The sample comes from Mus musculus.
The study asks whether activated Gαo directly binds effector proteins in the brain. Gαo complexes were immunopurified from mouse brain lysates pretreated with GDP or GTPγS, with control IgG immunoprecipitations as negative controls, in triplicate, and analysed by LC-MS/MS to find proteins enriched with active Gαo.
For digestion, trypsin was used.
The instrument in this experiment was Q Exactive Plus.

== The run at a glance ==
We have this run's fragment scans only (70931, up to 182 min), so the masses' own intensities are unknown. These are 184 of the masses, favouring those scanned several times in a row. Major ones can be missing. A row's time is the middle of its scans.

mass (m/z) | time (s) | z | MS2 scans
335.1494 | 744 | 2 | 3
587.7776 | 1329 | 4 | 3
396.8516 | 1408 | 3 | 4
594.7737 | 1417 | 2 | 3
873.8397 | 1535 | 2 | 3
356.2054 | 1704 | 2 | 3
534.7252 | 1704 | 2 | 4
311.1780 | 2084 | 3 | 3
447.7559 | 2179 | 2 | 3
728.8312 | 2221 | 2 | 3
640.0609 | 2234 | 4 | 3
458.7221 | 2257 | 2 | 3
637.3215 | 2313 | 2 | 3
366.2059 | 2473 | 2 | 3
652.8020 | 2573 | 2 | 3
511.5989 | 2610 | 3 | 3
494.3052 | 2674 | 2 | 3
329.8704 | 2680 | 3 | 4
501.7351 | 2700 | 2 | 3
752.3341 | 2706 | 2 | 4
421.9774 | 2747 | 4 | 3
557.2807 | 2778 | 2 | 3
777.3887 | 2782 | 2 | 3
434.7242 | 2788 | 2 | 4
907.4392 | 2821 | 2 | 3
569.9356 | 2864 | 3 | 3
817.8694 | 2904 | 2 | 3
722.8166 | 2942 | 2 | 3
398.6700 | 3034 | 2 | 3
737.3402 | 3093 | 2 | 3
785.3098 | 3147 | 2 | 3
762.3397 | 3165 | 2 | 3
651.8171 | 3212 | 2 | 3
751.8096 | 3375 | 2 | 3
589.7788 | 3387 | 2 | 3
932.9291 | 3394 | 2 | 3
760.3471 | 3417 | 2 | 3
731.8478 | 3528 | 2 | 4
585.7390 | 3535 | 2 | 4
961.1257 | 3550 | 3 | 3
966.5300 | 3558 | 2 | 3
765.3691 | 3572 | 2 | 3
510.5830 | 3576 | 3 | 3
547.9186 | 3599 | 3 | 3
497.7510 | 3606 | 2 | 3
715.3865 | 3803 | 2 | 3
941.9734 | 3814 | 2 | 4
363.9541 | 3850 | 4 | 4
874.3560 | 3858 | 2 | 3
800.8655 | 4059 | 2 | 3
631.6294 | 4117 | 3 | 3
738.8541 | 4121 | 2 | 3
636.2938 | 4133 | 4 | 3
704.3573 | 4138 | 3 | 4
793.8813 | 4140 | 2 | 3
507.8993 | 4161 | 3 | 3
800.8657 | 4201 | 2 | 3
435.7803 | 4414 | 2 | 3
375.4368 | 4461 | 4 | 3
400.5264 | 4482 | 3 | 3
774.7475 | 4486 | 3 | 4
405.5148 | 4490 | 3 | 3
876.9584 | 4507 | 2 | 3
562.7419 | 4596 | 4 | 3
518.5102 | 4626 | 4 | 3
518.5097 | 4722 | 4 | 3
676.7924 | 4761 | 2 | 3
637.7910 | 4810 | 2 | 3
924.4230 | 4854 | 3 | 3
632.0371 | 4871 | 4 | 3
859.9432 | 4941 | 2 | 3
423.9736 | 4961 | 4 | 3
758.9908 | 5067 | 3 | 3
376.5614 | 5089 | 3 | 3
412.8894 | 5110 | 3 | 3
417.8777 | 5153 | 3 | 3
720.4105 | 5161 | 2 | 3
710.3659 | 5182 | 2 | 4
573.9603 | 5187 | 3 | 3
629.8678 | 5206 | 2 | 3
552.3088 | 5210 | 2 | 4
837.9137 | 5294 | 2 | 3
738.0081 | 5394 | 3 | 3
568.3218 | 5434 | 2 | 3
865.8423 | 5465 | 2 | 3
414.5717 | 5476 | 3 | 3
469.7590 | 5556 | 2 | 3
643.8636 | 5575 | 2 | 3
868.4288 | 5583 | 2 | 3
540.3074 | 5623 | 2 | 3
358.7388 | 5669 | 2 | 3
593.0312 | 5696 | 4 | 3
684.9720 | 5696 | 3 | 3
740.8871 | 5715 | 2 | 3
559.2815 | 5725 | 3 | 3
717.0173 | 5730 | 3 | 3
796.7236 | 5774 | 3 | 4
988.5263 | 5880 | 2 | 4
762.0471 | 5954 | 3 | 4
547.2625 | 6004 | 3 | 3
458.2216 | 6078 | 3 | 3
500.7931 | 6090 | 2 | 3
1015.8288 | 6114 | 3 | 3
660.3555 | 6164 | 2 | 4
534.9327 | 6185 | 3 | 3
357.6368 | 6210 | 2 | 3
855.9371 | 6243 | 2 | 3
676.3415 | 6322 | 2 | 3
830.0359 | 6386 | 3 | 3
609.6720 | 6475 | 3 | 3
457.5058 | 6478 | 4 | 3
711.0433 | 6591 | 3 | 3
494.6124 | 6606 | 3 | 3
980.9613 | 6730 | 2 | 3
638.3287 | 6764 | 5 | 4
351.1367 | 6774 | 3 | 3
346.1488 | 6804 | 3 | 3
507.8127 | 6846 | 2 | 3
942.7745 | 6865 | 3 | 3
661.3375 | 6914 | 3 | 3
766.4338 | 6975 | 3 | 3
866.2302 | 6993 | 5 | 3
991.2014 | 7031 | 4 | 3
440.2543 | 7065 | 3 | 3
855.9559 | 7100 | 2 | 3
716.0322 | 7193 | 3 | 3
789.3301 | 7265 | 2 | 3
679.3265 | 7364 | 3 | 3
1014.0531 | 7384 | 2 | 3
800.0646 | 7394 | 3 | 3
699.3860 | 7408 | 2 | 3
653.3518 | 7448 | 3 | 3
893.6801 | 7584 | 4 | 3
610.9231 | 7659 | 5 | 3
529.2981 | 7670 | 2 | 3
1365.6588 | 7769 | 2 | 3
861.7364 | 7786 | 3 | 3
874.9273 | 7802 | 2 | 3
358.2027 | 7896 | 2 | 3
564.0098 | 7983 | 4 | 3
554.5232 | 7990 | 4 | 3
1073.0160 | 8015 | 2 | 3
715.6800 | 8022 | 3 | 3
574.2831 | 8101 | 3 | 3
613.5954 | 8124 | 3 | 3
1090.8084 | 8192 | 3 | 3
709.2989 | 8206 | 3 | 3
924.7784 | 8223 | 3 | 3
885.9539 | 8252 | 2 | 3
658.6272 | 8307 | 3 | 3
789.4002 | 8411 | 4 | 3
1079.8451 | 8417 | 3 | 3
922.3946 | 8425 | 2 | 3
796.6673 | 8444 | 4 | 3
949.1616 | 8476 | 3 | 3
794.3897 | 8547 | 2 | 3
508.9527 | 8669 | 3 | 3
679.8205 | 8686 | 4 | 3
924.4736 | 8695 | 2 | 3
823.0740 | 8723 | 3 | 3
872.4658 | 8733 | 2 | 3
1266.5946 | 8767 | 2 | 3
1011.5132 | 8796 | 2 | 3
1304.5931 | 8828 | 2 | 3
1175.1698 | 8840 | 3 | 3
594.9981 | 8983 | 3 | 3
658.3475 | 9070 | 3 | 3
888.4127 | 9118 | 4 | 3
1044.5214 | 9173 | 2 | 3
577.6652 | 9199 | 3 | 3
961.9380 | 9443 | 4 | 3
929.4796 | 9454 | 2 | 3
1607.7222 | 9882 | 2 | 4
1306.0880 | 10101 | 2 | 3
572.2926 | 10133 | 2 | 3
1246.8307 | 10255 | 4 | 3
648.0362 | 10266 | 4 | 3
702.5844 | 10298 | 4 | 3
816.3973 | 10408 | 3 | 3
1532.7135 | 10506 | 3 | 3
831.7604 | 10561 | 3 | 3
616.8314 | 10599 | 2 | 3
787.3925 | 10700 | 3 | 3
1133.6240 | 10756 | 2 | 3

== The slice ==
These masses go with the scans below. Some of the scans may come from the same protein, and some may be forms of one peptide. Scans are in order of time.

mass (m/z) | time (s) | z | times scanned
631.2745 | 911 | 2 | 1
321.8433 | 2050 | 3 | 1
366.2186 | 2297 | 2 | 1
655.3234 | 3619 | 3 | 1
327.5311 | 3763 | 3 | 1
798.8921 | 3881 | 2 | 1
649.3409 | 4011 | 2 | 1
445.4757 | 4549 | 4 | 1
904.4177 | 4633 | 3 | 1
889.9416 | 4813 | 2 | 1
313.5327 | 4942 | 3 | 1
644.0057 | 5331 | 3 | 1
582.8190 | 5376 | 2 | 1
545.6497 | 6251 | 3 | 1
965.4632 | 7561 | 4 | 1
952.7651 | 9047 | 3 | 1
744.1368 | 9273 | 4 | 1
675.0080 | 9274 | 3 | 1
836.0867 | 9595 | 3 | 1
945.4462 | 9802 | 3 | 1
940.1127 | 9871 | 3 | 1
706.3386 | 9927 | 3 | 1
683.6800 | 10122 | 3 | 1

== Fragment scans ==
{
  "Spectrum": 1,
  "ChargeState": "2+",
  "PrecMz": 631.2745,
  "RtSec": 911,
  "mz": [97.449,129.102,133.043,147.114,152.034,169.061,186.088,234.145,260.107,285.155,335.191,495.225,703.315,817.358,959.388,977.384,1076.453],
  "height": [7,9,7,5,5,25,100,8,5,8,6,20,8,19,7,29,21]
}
Peak identities: 147.114 = y1, 234.145 = y2, 335.191 = y3, 495.225 = y4, 703.315 = y6, 817.358 = y7, 977.384 = y8, 1076.453 = y9, 186.088 = b2, 285.155 = b3, 129.102 = y1-H2O, 959.388 = y8-H2O, 169.061 = b2-NH3, 260.107 = internal VC[Carbamidomethyl], 133.043 = imm. C(cam)
Putative peptide: GQVC[Carbamidomethyl]NAHC[Carbamidomethyl]TSK
Conf.: very strong, 99%
From: Optic atrophy 3 protein homolog (Opa3, Q505D7)

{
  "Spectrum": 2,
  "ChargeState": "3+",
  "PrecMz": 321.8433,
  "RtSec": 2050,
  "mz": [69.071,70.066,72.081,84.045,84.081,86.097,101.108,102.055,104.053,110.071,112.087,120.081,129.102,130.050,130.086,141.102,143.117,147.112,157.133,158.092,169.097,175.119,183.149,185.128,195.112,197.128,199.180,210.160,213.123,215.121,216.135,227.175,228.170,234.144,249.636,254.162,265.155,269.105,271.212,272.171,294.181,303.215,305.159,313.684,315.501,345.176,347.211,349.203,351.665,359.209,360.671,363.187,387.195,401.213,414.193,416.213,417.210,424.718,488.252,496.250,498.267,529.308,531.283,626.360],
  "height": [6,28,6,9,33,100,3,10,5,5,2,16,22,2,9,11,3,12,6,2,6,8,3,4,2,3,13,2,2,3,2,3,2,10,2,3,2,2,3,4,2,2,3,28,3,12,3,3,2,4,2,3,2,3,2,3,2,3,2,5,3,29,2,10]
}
Peak identities: 147.112 = y1, 234.144 = y2, 363.187 = y3, 228.170 = b2, 359.209 = b3, 488.252 = b4, 129.102 = y1-H2O, 130.086 = y1-NH3, 216.135 = y2-H2O, 345.176 = y3-H2O, 210.160 = b2-H2O, 101.108 = a1, 72.081 = imm. V, 84.045 = imm. E-H2O, 84.081 = imm. K-NH3, 86.097 = imm. L/I, 102.055 = imm. E, 104.053 = imm. M
Putative peptide: KVMELESK
Conf.: very strong, 99%
From: Platelet-activating factor acetylhydrolase IB subunit beta (Pafah1b1, P63005)

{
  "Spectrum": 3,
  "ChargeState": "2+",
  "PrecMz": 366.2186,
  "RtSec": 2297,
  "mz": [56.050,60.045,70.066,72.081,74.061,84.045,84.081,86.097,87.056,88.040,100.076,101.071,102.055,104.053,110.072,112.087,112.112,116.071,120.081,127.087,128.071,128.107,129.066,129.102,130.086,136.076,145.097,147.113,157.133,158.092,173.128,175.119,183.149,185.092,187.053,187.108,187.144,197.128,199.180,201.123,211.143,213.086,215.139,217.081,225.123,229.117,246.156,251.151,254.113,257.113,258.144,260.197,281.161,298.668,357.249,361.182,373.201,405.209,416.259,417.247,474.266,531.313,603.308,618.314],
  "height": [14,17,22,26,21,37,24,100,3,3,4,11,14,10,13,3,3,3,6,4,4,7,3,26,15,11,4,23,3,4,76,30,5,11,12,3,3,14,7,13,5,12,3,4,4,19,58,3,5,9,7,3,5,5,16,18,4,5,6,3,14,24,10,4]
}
Peak identities: 147.113 = y1, 260.197 = y2, 357.249 = y3, 531.313 = y5, 201.123 = b2, 129.102 = y1-H2O, 130.086 = y1-NH3, 74.061 = a1, 173.128 = a2, 60.045 = imm. S, 70.066 = imm. P, 72.081 = imm. V, 84.081 = imm. K-NH3, 86.097 = imm. L/I
Putative peptide: TVSSPIK
Conf.: moderate, 80%
From: 480-kDa ankyrinG (Ank3, W6PPR4), if the peptide is right

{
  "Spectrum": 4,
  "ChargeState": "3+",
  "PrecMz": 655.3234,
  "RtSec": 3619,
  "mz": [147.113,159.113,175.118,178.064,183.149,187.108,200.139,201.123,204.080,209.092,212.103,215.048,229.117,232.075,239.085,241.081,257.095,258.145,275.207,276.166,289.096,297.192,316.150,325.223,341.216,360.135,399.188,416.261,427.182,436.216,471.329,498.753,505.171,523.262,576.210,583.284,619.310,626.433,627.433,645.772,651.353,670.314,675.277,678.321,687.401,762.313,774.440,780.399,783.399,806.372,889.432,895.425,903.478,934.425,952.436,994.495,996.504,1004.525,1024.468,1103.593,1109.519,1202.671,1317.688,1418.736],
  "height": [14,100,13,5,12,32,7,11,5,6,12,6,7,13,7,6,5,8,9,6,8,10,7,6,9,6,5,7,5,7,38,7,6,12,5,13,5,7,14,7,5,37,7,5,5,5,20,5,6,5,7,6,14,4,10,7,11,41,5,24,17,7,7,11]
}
Peak identities: 147.113 = y1, 275.207 = y2, 471.329 = y4, 687.401 = y6, 774.440 = y7, 903.478 = y8, 1004.525 = y9, 1103.593 = y10, 1202.671 = y11, 1317.688 = y12, 1418.736 = y13, 889.432 = y16++, 187.108 = b2, 258.145 = b3, 762.313 = b7, 159.113 = a2, 201.123 = internal VT, 204.080 = internal AC[Carbamidomethyl]-CO, 232.075 = internal AC[Carbamidomethyl], 289.096 = internal C[Carbamidomethyl]Q, 316.150 = internal TDV, 325.223 = internal PVK, 360.135 = internal AC[Carbamidomethyl]Q, 505.171 = internal C[Carbamidomethyl]QTD
Putative peptide: SVAC[Carbamidomethyl]QTDVVTESTDPVKK
Conf.: very strong, 99%
From: Cortactin-binding protein 2 (Cttnbp2, B9EJA2)

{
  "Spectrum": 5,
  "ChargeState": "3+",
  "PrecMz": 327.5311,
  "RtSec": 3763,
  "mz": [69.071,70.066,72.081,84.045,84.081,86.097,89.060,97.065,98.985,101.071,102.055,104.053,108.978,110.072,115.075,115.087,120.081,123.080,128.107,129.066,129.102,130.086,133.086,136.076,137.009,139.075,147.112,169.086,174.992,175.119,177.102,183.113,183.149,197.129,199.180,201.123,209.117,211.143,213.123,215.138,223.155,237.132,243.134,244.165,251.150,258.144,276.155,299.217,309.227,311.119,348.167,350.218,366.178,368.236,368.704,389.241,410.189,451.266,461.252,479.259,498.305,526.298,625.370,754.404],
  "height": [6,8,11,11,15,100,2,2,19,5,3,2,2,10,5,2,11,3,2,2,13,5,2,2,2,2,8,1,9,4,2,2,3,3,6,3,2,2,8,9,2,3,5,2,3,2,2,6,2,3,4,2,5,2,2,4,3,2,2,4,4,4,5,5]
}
Peak identities: 147.112 = y1, 276.155 = y2, 389.241 = y3, 526.298 = y4, 625.370 = y5, 754.404 = y6, 129.102 = y1-H2O, 130.086 = y1-NH3, 258.144 = y2-H2O, 368.704 = y6-H2O++, 199.180 = a2, 215.138 = internal IE-CO, 223.155 = internal HI-CO, 243.134 = internal IE, 251.150 = internal HI, 348.167 = internal EVH-H2O, 350.218 = internal VHI, 366.178 = internal EVH, 479.259 = internal IEVH, 72.081 = imm. V, 84.045 = imm. E-H2O, 84.081 = imm. K-NH3, 86.097 = imm. L/I, 102.055 = imm. E, 110.072 = imm. H
Putative peptide: IIEVHIEK
Conf.: very strong, 99%
From: 480-kDa ankyrinG (Ank3, W6PPR4)

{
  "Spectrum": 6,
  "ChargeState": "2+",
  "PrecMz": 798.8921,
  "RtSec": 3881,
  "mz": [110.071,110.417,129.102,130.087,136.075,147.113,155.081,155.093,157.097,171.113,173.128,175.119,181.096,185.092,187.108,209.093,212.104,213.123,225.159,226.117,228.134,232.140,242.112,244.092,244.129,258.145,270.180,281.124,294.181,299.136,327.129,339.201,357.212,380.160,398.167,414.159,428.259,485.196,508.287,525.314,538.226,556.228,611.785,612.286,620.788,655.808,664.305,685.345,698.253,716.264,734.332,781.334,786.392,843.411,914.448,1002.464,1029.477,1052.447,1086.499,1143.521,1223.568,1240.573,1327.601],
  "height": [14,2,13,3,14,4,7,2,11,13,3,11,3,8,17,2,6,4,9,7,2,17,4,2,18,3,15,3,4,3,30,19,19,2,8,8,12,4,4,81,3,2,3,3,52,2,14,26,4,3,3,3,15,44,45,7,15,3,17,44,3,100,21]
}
Peak identities: 175.119 = y1, 232.140 = y2, 428.259 = y4, 525.314 = y5, 685.345 = y6, 786.392 = y7, 843.411 = y8, 914.448 = y9, 1029.477 = y10, 1086.499 = y11, 1143.521 = y12, 1240.573 = y13, 620.788 = y13++, 1327.601 = y14, 664.305 = y14++, 171.113 = b2, 270.180 = b3, 357.212 = b4, 508.287 = y5-NH3, 611.785 = y13-H2O++, 339.201 = b4-H2O, 129.102 = internal GV-CO, 155.081 = internal PG, 157.097 = internal GV, 185.092 = internal SP, 187.108 = internal VS, 212.104 = internal PGG, 226.117 = internal GVS-H2O, 242.112 = internal SPG, 244.092 = internal GDA, 244.129 = internal GVS, 294.181 = internal PPV, 299.136 = internal SPGG, 327.129 = internal PGGD, 398.167 = internal PGGDA, 612.286 = y13-H2O++ 13C
Putative peptide: LGVSPGGDAGTC[Carbamidomethyl]PPVGR
Conf.: very strong, 99%
From: Cortactin-binding protein 2 (Cttnbp2, B9EJA2)

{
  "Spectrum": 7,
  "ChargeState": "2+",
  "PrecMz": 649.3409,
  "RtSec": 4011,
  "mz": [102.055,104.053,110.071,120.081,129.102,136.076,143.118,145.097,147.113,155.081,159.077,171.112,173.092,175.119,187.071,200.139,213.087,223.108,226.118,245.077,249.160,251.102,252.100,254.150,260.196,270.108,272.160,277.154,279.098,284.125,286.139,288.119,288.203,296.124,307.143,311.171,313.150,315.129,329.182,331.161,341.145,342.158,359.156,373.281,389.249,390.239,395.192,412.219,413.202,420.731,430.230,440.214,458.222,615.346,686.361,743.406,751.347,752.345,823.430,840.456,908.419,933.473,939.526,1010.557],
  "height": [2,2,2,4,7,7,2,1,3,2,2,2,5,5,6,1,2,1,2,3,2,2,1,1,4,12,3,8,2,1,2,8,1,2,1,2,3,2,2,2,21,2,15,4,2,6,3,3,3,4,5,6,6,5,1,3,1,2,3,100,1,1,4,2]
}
Peak identities: 175.119 = y1, 288.203 = y2, 389.249 = y3, 615.346 = y5, 743.406 = y7, 840.456 = y8, 420.731 = y8++, 939.526 = y9, 1010.557 = y10, 187.071 = b2, 288.119 = b3, 359.156 = b4, 458.222 = b5, 823.430 = y8-NH3, 412.219 = y8-NH3++, 270.108 = b3-H2O, 341.145 = b4-H2O, 440.214 = b5-H2O, 159.077 = a2, 331.161 = a4, 430.230 = a5, 143.118 = internal AV-CO, 145.097 = internal TA-CO, 155.081 = internal PG, 171.112 = internal AV, 173.092 = internal TA, 226.118 = internal PGA, 254.150 = internal VPG, 272.160 = internal TAV, 102.055 = imm. E
Putative peptide: GETAVPGAPETLR
Conf.: very strong, 99%
From: Glycerol-3-phosphate phosphatase (Pgp, Q8CHP8)

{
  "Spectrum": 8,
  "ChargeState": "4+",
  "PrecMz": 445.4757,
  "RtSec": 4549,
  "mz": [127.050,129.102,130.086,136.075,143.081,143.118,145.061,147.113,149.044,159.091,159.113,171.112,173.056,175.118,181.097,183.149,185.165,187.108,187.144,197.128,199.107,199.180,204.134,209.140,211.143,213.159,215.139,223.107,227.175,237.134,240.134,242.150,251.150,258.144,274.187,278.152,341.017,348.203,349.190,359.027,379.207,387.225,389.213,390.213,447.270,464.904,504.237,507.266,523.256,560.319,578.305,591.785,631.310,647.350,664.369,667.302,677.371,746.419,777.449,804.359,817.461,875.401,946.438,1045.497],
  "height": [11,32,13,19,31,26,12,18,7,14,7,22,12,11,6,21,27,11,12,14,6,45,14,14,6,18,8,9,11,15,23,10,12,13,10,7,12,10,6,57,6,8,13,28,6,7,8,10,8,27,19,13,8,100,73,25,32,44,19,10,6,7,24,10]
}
Peak identities: 147.113 = y1, 389.213 = y3, 504.237 = y4, 667.302 = y5, 804.359 = y6, 875.401 = y7, 946.438 = y8, 1045.497 = y9, 523.256 = y9++, 591.785 = y10++, 464.904 = y12+++, 173.056 = b2, 129.102 = y1-H2O, 130.086 = y1-NH3, 145.061 = a2, 258.144 = a3, 136.075 = imm. Y
Putative peptide: [Formyl]-SGLTPLHVAAHYDNQK
Conf.: weak, 45%
Other contenders: SGLT[Formyl]PLHVAAHYDNQK - very weak, 30%; S[Formyl]GLTPLHVAAHYDNQK - very weak, 5%
The fragments leave the site open.
From: 480-kDa ankyrinG (Ank3, W6PPR4)

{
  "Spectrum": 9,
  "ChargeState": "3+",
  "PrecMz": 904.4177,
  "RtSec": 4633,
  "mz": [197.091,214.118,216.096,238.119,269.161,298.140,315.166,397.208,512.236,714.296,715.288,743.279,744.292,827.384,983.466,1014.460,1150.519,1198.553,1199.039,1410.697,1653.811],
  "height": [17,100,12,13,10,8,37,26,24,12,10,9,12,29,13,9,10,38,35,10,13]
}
Peak identities: 397.208 = y3, 512.236 = y4, 714.296 = y6, 827.384 = y7, 1410.697 = y13, 1653.811 = y15, 1150.519 = y21++, 1199.039 = y22++, 214.118 = b2, 315.166 = b3, 197.091 = b2-NH3, 298.140 = b3-NH3, 216.096 = internal NT
Putative peptide: VNTPGSQ[Deamidated]EEDSRPSSAQLLSDDSYK
Conf.: very weak, 15%
Other contenders: VNTPGSQEEDSRPSSAQ[Deamidated]LLSDDSYK - very weak, 10%; VNTPGSQEEDSRPSSAQLLSDDSYK via the M+1 peak - very weak, 10%
From: 480-kDa ankyrinG (Ank3, W6PPR4), if the peptide is right

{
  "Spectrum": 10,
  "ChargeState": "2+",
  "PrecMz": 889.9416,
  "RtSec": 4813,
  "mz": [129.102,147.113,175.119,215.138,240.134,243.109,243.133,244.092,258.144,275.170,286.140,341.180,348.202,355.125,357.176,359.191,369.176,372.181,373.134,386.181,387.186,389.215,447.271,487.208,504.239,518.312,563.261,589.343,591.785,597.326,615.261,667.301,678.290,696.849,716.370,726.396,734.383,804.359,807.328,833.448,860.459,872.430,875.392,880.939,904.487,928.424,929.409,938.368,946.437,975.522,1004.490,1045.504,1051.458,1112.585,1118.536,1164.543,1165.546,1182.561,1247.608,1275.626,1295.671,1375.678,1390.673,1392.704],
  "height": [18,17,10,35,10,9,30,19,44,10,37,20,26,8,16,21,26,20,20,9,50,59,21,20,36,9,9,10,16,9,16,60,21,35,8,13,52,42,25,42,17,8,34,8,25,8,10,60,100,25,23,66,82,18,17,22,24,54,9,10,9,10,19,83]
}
Peak identities: 147.113 = y1, 275.170 = y2, 389.215 = y3, 504.239 = y4, 667.301 = y5, 804.359 = y6, 875.392 = y7, 946.437 = y8, 1045.504 = y9, 1182.561 = y10, 591.785 = y10++, 1392.704 = y12, 696.849 = y12++, 286.140 = b3, 387.186 = b4, 597.326 = b6, 734.383 = b7, 833.448 = b8, 904.487 = b9, 975.522 = b10, 1112.585 = b11, 1390.673 = b13, 129.102 = y1-H2O, 372.181 = y3-NH3, 487.208 = y4-NH3, 928.424 = y8-H2O, 929.409 = y8-NH3, 1164.543 = y10-H2O, 1165.546 = y10-NH3, 1375.678 = y12-NH3, 369.176 = b4-H2O, 716.370 = b7-H2O, 258.144 = a3, 359.191 = a4, 880.939 = p-H2O++, 215.138 = internal LT, 243.109 = internal NQ, 348.202 = internal PLH, 447.271 = internal PLHV, 589.343 = internal PLHVAA
Putative peptide: [Formyl]-SGLTPLHVAAHYDNQK
Conf.: weak, 60%
Other contenders: S[Formyl]GLTPLHVAAHYDNQK - very weak, 15%; SGLT[Formyl]PLHVAAHYDNQK - very weak, 10%
The fragments leave the site open.
From: 480-kDa ankyrinG (Ank3, W6PPR4)

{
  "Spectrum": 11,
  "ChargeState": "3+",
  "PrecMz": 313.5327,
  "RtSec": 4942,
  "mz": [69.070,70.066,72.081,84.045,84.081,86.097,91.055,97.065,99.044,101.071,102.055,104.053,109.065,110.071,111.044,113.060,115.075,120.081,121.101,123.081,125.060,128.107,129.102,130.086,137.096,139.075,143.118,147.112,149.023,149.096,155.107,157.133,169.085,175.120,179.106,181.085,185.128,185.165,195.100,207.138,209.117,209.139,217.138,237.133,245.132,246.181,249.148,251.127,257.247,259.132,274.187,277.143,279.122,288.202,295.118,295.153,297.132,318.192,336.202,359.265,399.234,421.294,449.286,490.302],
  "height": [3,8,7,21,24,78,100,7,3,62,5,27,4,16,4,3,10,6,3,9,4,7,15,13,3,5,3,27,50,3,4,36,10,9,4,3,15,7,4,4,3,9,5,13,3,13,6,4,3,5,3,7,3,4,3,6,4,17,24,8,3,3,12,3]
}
Peak identities: 147.112 = y1, 246.181 = y2, 359.265 = y3, 490.302 = y4, 237.133 = b2, 336.202 = b3, 449.286 = b4, 129.102 = y1-H2O, 130.086 = y1-NH3, 318.192 = b3-H2O, 209.139 = a2, 421.294 = a4, 72.081 = imm. V, 84.081 = imm. K-NH3, 86.097 = imm. L/I, 104.053 = imm. M, 110.071 = imm. H
Putative peptide: HVVLMLVK
Conf.: very strong, 99%
From: Cortactin-binding protein 2 (Cttnbp2, B9EJA2)

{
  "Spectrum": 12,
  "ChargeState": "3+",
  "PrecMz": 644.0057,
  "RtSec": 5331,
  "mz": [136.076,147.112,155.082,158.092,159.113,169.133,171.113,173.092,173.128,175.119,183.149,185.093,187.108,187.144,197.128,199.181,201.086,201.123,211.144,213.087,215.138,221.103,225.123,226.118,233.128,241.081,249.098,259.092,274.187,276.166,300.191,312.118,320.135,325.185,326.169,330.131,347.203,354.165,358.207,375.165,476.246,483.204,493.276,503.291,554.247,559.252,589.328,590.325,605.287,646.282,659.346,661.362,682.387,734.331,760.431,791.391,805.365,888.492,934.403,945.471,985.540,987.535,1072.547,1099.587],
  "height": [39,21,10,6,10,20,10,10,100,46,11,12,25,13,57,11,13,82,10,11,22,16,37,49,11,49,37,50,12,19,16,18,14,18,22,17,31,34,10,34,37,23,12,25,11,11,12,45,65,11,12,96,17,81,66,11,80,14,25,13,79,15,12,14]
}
Peak identities: 175.119 = y1, 503.291 = y5, 590.325 = y6, 661.362 = y7, 760.431 = y8, 888.492 = y9, 985.540 = y10, 493.276 = y10++, 1099.587 = y11, 201.123 = b2, 300.191 = b3, 945.471 = b9, 158.092 = y1-NH3, 173.128 = a2, 325.185 = internal PQV, 375.165 = internal PYN, 559.252 = internal PSPYN, 136.076 = imm. Y
Putative peptide: TVVSPSPYNPQVASGTLGR
Conf.: very strong, 99%
From: 480-kDa ankyrinG (Ank3, W6PPR4)

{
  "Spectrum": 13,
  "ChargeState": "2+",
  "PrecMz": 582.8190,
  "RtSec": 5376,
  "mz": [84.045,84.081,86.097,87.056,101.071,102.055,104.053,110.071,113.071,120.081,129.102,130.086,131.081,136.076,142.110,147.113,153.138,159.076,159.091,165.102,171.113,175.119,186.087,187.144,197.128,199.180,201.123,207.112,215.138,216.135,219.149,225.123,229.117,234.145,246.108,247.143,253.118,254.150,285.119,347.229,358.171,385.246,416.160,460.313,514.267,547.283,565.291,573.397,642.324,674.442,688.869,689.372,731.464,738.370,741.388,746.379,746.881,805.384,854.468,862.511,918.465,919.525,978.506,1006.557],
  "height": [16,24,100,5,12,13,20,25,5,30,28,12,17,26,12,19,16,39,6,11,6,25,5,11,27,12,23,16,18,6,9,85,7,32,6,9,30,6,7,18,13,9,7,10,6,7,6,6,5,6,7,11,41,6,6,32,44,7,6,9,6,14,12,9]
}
Peak identities: none
Putative peptide: unassigned

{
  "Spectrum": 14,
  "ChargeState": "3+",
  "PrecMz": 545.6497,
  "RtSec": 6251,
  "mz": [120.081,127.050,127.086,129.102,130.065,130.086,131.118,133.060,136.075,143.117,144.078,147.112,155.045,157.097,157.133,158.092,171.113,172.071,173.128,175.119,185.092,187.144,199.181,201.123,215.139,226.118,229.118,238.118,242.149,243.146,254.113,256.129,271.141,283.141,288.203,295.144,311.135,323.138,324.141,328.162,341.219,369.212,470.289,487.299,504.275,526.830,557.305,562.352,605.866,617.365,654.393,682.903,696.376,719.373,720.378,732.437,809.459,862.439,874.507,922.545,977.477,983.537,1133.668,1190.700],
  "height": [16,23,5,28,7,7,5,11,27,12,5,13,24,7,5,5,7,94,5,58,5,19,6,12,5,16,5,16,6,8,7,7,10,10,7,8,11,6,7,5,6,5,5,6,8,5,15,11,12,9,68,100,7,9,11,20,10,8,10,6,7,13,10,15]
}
Peak identities: 175.119 = y1, 557.305 = y5, 470.289 = y8++, 526.830 = y9++, 562.352 = y10++, 605.866 = y11++, 654.393 = y12++, 682.903 = y13++, 732.437 = y14++, 172.071 = b2, 271.141 = b3, 328.162 = b4, 696.376 = b8, 809.459 = b9, 922.545 = b10, 158.092 = y1-NH3, 155.045 = b2-NH3, 254.113 = b3-NH3, 311.135 = b4-NH3, 144.078 = a2, 243.146 = a3, 129.102 = internal VG-CO, 143.117 = internal GI-CO, 157.097 = internal VG, 171.113 = internal GI, 185.092 = internal PS, 201.123 = internal ID-CO, 229.118 = internal ID, 238.118 = internal PSA-H2O, 256.129 = internal PSA, 369.212 = internal PSAL
Putative peptide: GNVGPSALLIRPGIDR
Conf.: very strong, 99%
From: Cortactin-binding protein 2 (Cttnbp2, B9EJA2)

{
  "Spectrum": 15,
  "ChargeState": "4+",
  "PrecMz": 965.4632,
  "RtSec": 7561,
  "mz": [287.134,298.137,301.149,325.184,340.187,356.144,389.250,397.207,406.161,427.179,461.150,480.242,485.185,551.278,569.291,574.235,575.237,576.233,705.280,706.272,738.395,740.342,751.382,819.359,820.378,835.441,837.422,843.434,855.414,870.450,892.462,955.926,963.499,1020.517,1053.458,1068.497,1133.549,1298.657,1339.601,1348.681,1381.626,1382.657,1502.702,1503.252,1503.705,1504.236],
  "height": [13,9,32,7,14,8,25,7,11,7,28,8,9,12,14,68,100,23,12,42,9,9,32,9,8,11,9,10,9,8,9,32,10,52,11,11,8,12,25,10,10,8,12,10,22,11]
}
Peak identities: 389.250 = y3, 738.395 = y6, 835.441 = y7, 892.462 = y8, 963.499 = y9, 1381.626 = y12, 955.926 = y17++, 1502.702 = y27++, 287.134 = b4, 855.414 = b10, 1339.601 = b14, 819.359 = y14-H2O++, 1503.705 = b30-H2O++, 298.137 = internal APE, 340.187 = internal PEL, 356.144 = internal PEE, 397.207 = internal PELG, 427.179 = internal APEE, 485.185 = internal PEEE, 569.291 = internal PELGTA
Putative peptide: GTGAPELGTAPEEELAALQLGPTHHEC[Carbamidomethyl]EAGPPHDTLR
Conf.: strong, 90%
From: Neuroligin-3 (Nlgn3, Q8BYM5)

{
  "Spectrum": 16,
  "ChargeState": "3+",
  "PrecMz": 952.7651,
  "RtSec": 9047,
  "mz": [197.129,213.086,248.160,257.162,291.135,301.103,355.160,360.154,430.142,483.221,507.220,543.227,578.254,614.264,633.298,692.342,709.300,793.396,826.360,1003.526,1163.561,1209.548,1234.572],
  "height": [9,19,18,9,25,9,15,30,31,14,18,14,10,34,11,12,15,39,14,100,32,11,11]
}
Peak identities: 248.160 = y2, 692.342 = y6, 793.396 = y7, 1003.526 = y9, 1163.561 = y10, 709.300 = b6, 213.086 = internal PD, 355.160 = internal PEQ, 360.154 = internal PDF, 483.221 = internal PEQQ, 507.220 = internal PDFF
Putative peptide: AMPDFFPEQQVEDSAC[Carbamidomethyl]PITSDLETK via the M+1 peak
Conf.: strong, 90%
From: 480-kDa ankyrinG (Ank3, W6PPR4)

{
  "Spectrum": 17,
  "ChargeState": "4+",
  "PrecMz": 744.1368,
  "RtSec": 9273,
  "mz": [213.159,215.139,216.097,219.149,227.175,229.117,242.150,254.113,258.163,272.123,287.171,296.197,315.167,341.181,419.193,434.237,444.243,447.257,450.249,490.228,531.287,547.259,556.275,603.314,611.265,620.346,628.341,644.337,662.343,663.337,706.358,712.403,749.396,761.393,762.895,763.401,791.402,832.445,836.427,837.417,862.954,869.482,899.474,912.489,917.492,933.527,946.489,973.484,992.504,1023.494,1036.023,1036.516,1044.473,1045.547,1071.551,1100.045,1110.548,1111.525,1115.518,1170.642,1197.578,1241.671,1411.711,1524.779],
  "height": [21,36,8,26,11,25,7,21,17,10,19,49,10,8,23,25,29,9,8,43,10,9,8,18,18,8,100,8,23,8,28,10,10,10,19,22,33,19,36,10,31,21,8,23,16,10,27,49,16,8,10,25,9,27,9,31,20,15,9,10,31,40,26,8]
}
Peak identities: 450.249 = y3, 620.346 = y5, 749.396 = y6, 836.427 = y7, 973.484 = y8, 1110.548 = y9, 1197.578 = y10, 1411.711 = y12, 706.358 = y12++, 1524.779 = y13, 762.895 = y13++, 862.954 = y15++, 912.489 = y16++, 992.504 = y17++, 1036.023 = y18++, 1071.551 = y19++, 1100.045 = y20++, 215.139 = b2, 662.343 = b7, 832.445 = b9, 603.314 = y5-NH3, 547.259 = y9-NH3++, 296.197 = b3-H2O, 644.337 = b7-H2O, 216.097 = internal GAS, 227.175 = internal LL, 242.150 = internal IGA, 315.167 = internal GSGI, 763.401 = y13++ 13C
Putative peptide: ITVFGSGIGASC[Carbamidomethyl]VSLLTLSHHSEGLFQR
Conf.: very strong, 99%
From: Neuroligin-3 (Nlgn3, Q8BYM5)

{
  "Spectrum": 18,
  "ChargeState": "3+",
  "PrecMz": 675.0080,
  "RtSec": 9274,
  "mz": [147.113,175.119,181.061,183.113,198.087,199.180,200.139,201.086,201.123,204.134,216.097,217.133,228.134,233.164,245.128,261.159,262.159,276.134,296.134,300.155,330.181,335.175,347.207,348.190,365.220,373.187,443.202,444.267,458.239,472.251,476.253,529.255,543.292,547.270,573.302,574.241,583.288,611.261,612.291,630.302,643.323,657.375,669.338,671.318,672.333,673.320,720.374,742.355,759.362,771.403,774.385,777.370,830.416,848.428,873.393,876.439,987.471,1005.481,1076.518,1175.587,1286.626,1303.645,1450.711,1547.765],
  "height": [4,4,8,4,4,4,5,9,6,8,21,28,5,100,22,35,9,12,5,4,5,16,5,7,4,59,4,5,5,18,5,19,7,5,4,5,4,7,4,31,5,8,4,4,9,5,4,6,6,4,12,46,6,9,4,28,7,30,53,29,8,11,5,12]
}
Peak identities: 147.113 = y1, 204.134 = y2, 335.175 = y3, 529.255 = y5, 630.302 = y6, 777.370 = y7, 876.439 = y8, 1005.481 = y9, 1076.518 = y10, 1175.587 = y11, 1303.645 = y12, 1450.711 = y13, 1547.765 = y14, 774.385 = y14++, 261.159 = b2, 348.190 = b3, 476.253 = b4, 573.302 = b5, 720.374 = b6, 848.428 = b7, 612.291 = y6-H2O, 759.362 = y7-H2O, 987.471 = y9-H2O, 1286.626 = y12-NH3, 643.323 = y12-H2O++, 330.181 = b3-H2O, 458.239 = b4-H2O, 830.416 = b7-H2O, 233.164 = a2, 669.338 = p-NH3+++, 183.113 = internal LS-H2O, 198.087 = internal SQ-H2O, 200.139 = internal QV-CO, 201.086 = internal AE, 201.123 = internal LS, 216.097 = internal SQ, 217.133 = internal PF-CO, 228.134 = internal QV, 245.128 = internal PF, 276.134 = internal FQ, 296.134 = internal TGH, 300.155 = internal VAE, 373.187 = internal QPF, 443.202 = internal FTGH, 543.292 = internal PFQVA, 672.333 = internal PFQVAE
Putative peptide: FLSQPFQVAEVFTGHMGK
Conf.: very strong, 99%
From: ATP synthase F(1) complex catalytic subunit beta, mitochondrial (Atp5f1b, P56480)

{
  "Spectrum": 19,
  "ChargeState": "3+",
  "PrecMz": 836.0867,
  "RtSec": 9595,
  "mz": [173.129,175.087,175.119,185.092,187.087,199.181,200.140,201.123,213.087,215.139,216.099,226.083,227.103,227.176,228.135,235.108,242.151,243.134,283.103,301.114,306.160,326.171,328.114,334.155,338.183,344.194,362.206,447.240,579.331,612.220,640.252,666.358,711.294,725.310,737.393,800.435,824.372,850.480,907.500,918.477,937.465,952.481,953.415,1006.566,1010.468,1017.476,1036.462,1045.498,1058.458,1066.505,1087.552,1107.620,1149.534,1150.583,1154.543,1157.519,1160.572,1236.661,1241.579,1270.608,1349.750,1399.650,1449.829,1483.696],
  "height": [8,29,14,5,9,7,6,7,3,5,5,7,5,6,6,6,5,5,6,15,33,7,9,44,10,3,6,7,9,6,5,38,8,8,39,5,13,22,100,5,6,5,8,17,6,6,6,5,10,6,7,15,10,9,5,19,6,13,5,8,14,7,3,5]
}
Peak identities: 175.119 = y1, 338.183 = y2, 579.331 = y4, 666.358 = y5, 737.393 = y6, 850.480 = y7, 907.500 = y8, 1006.566 = y9, 1107.620 = y10, 1236.661 = y11, 1349.750 = y12, 334.155 = b2, 447.240 = b3, 1058.458 = b8, 1157.519 = b9, 1270.608 = b10, 1399.650 = b11, 306.160 = a2, 173.129 = internal TV-CO, 200.140 = internal QV-CO, 201.123 = internal TV, 215.139 = internal LE-CO, 216.099 = internal SQ, 228.135 = internal QV, 242.151 = internal QL, 243.134 = internal LE
Putative peptide: FWLADC[Carbamidomethyl]HQVLETVGLASQLYR
Conf.: very strong, 99%
From: 480-kDa ankyrinG (Ank3, W6PPR4)

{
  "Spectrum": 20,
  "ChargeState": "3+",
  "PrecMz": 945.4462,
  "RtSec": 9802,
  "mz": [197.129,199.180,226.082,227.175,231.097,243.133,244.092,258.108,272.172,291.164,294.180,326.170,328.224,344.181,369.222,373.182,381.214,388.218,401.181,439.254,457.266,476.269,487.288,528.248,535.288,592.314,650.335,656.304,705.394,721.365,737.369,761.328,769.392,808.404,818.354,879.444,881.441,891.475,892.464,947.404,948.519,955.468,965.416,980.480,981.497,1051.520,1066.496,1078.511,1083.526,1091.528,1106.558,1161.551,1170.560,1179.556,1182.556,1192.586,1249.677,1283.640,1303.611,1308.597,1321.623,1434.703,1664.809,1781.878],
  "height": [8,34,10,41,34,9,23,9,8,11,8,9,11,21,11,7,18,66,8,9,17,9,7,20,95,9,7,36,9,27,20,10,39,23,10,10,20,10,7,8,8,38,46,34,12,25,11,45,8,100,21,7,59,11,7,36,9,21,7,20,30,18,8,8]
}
Peak identities: 294.180 = y2, 381.214 = y3, 528.248 = y4, 656.304 = y5, 769.392 = y6, 955.468 = y7, 1083.526 = y8, 1170.560 = y9, 1283.640 = y10, 761.328 = b7, 818.354 = b8, 965.416 = b9, 1078.511 = b10, 1179.556 = b11, 1308.597 = b12, 705.394 = y6-CH4SO, 891.475 = y7-CH4SO, 1066.496 = y8-NH3, 1106.558 = y9-CH4SO, 947.404 = b9-H2O, 1161.551 = b11-H2O, 326.170 = internal LTE-H2O, 344.181 = internal LTE
Putative peptide: KIDSDSDGFLTENELSQWIQM[Oxidation]SFK
Conf.: very strong, 99%
From: Reticulocalbin-2 (Rcn2, Q8BP92)

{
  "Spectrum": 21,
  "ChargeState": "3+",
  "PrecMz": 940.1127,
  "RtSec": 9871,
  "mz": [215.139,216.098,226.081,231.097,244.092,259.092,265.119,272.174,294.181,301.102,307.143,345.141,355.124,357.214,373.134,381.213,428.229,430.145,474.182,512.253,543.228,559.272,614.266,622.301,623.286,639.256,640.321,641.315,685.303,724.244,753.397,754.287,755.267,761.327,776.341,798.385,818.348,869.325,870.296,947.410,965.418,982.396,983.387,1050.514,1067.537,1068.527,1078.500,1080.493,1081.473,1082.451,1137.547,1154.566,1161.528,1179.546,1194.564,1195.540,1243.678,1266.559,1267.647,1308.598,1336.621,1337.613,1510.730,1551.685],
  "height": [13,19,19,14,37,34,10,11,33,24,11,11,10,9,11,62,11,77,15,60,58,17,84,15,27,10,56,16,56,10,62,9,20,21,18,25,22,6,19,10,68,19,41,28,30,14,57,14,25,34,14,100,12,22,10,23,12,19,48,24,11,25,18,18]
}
Compared with scan 20, this peptide measures about 16.00 Da lighter. Recurring here: that scan's b7, b8, b9, b10, b11, b12, y2 and y3. Shifted by that mass: that scan's y4 to 512.253, y6 to 753.397, y8 to 1067.537, y9 to 1154.566, y10 to 1267.647.
Peak identities: 294.181 = y2, 381.213 = y3, 512.253 = y4, 640.321 = y5, 753.397 = y6, 1067.537 = y8, 1154.566 = y9, 1267.647 = y10, 1510.730 = y12, 357.214 = b3, 559.272 = b5, 761.327 = b7, 818.348 = b8, 965.418 = b9, 1078.500 = b10, 1179.546 = b11, 1308.598 = b12, 1551.685 = b14, 776.341 = b14++, 1336.621 = b23++, 622.301 = y5-H2O, 623.286 = y5-NH3, 1050.514 = y8-NH3, 1137.547 = y9-NH3, 947.410 = b9-H2O, 1161.528 = b11-H2O, 215.139 = internal LT, 216.098 = internal SQ, 226.081 = internal EN-H2O, 231.097 = internal TE, 244.092 = internal EN, 345.141 = internal TEN, 355.124 = internal ENE-H2O, 373.134 = internal ENE, 428.229 = internal QWI, 474.182 = internal TENE
Putative peptide: KIDSDSDGFLTENELSQWIQMSFK
Conf.: very strong, 99%
From: Reticulocalbin-2 (Rcn2, Q8BP92)

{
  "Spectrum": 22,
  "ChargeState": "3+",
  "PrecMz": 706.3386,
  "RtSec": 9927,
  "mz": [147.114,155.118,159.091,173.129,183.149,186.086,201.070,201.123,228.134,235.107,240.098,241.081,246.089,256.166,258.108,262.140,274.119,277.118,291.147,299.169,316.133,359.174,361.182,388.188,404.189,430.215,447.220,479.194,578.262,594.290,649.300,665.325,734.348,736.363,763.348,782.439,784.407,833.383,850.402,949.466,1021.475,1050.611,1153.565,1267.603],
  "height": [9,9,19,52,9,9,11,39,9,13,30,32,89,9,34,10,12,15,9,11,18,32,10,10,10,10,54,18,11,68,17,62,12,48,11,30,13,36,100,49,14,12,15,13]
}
Peak identities: 147.114 = y1, 262.140 = y2, 447.220 = y4, 594.290 = y5, 665.325 = y6, 736.363 = y7, 949.466 = y9, 1153.565 = y11, 246.089 = b2, 359.174 = b3, 430.215 = b4, 850.402 = b8, 1021.475 = b10, 1267.603 = b12, 833.383 = b8-NH3, 186.086 = internal NA, 228.134 = internal NL, 235.107 = internal SF, 299.169 = internal NLA
Putative peptide: MNLASSFVNGFVNAAFGQDK
Conf.: strong, 90%
From: 26S proteasome non-ATPase regulatory subunit 2 (Psmd2, Q8VDM4)

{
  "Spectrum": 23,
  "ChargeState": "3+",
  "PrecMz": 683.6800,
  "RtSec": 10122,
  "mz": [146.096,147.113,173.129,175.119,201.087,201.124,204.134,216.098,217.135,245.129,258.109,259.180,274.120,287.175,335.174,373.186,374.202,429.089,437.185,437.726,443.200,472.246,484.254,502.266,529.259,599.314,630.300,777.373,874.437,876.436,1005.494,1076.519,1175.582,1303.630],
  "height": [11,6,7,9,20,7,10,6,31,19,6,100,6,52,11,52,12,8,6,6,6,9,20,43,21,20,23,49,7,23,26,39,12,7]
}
Relative to scan 18, the neutral mass is about 26.02 Da heavier. The peaks in common include that scan's y5, y6, y7, y8, y9, y10, y11 and y12. Moved by the same mass: scan 18's b2 to 287.175, b3 to 374.202, b4 to 502.266, b5 to 599.314, b7 to 874.437.
Peak identities: 147.113 = y1, 204.134 = y2, 335.174 = y3, 529.259 = y5, 630.300 = y6, 777.373 = y7, 876.436 = y8, 1005.494 = y9, 1076.519 = y10, 1175.582 = y11, 1303.630 = y12, 287.175 = b2, 374.202 = b3, 502.266 = b4, 599.314 = b5, 874.437 = b7, 484.254 = b4-H2O, 146.096 = a1, 259.180 = a2, 173.129 = internal LS-CO, 201.087 = internal AE, 201.124 = internal LS, 216.098 = internal SQ, 217.135 = internal PF-CO, 245.129 = internal PF, 373.186 = internal QPF, 443.200 = internal FTGH
Putative peptide: [Delta:H(2)C(2)]-FLSQPFQVAEVFTGHMGK
Conf.: strong, 90%
From: ATP synthase F(1) complex catalytic subunit beta, mitochondrial (Atp5f1b, P56480)

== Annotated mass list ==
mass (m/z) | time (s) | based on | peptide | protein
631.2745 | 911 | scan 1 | GQVC[Carbamidomethyl]NAHC[Carbamidomethyl]TSK | Opa3
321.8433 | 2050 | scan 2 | KVMELESK | Pafah1b1
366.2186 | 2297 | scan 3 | TVSSPIK (uncertain) | Ank3, if the peptide is right
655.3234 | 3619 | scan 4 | SVAC[Carbamidomethyl]QTDVVTESTDPVKK | Cttnbp2
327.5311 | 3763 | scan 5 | IIEVHIEK | Ank3
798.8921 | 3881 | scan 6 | LGVSPGGDAGTC[Carbamidomethyl]PPVGR | Cttnbp2
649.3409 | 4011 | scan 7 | GETAVPGAPETLR | Pgp
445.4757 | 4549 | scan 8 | [Formyl]-SGLTPLHVAAHYDNQK (site uncertain) | Ank3
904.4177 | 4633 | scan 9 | VNTPGSQ[Deamidated]EEDSRPSSAQLLSDDSYK (only a guess) | Ank3, if the peptide is right
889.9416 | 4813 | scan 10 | [Formyl]-SGLTPLHVAAHYDNQK (site uncertain) | Ank3
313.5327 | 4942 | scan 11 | HVVLMLVK | Cttnbp2
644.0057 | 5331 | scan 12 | TVVSPSPYNPQVASGTLGR | Ank3
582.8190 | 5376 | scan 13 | unlabelled | -
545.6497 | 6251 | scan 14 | GNVGPSALLIRPGIDR | Cttnbp2
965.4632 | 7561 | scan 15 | GTGAPELGTAPEEELAALQLGPTHHEC[Carbamidomethyl]EAGPPHDTLR | Nlgn3
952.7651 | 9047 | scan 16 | AMPDFFPEQQVEDSAC[Carbamidomethyl]PITSDLETK via the M+1 peak | Ank3
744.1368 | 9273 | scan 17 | ITVFGSGIGASC[Carbamidomethyl]VSLLTLSHHSEGLFQR | Nlgn3
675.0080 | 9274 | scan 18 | FLSQPFQVAEVFTGHMGK | Atp5f1b
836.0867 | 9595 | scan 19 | FWLADC[Carbamidomethyl]HQVLETVGLASQLYR | Ank3
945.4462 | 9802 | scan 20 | KIDSDSDGFLTENELSQWIQM[Oxidation]SFK | Rcn2
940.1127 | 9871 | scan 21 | KIDSDSDGFLTENELSQWIQMSFK | Rcn2
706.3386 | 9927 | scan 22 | MNLASSFVNGFVNAAFGQDK | Psmd2
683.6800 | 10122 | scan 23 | [Delta:H(2)C(2)]-FLSQPFQVAEVFTGHMGK | Atp5f1b

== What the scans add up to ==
- Scans 4, 6, 11 and 14: 4 peptides of Cortactin-binding protein 2 (Cttnbp2, B9EJA2). These scans cover residues 168-175, 303-320, 342-357 and 507-523 of its 1648 residues.
- Scans 5, 8, 10, 12, 16 and 19: 5 peptides of 480-kDa ankyrinG (Ank3, W6PPR4). These scans cover residues 597-612, 1283-1303, 1582-1600, 2319-2326 and 2809-2833 of its 4332 residues. Scans 3 and 9 may belong here too.
- Scans 15 and 17: 2 peptides of Neuroligin-3 (Nlgn3, Q8BYM5). These scans cover residues 259-286 and 726-762 of its 825 residues.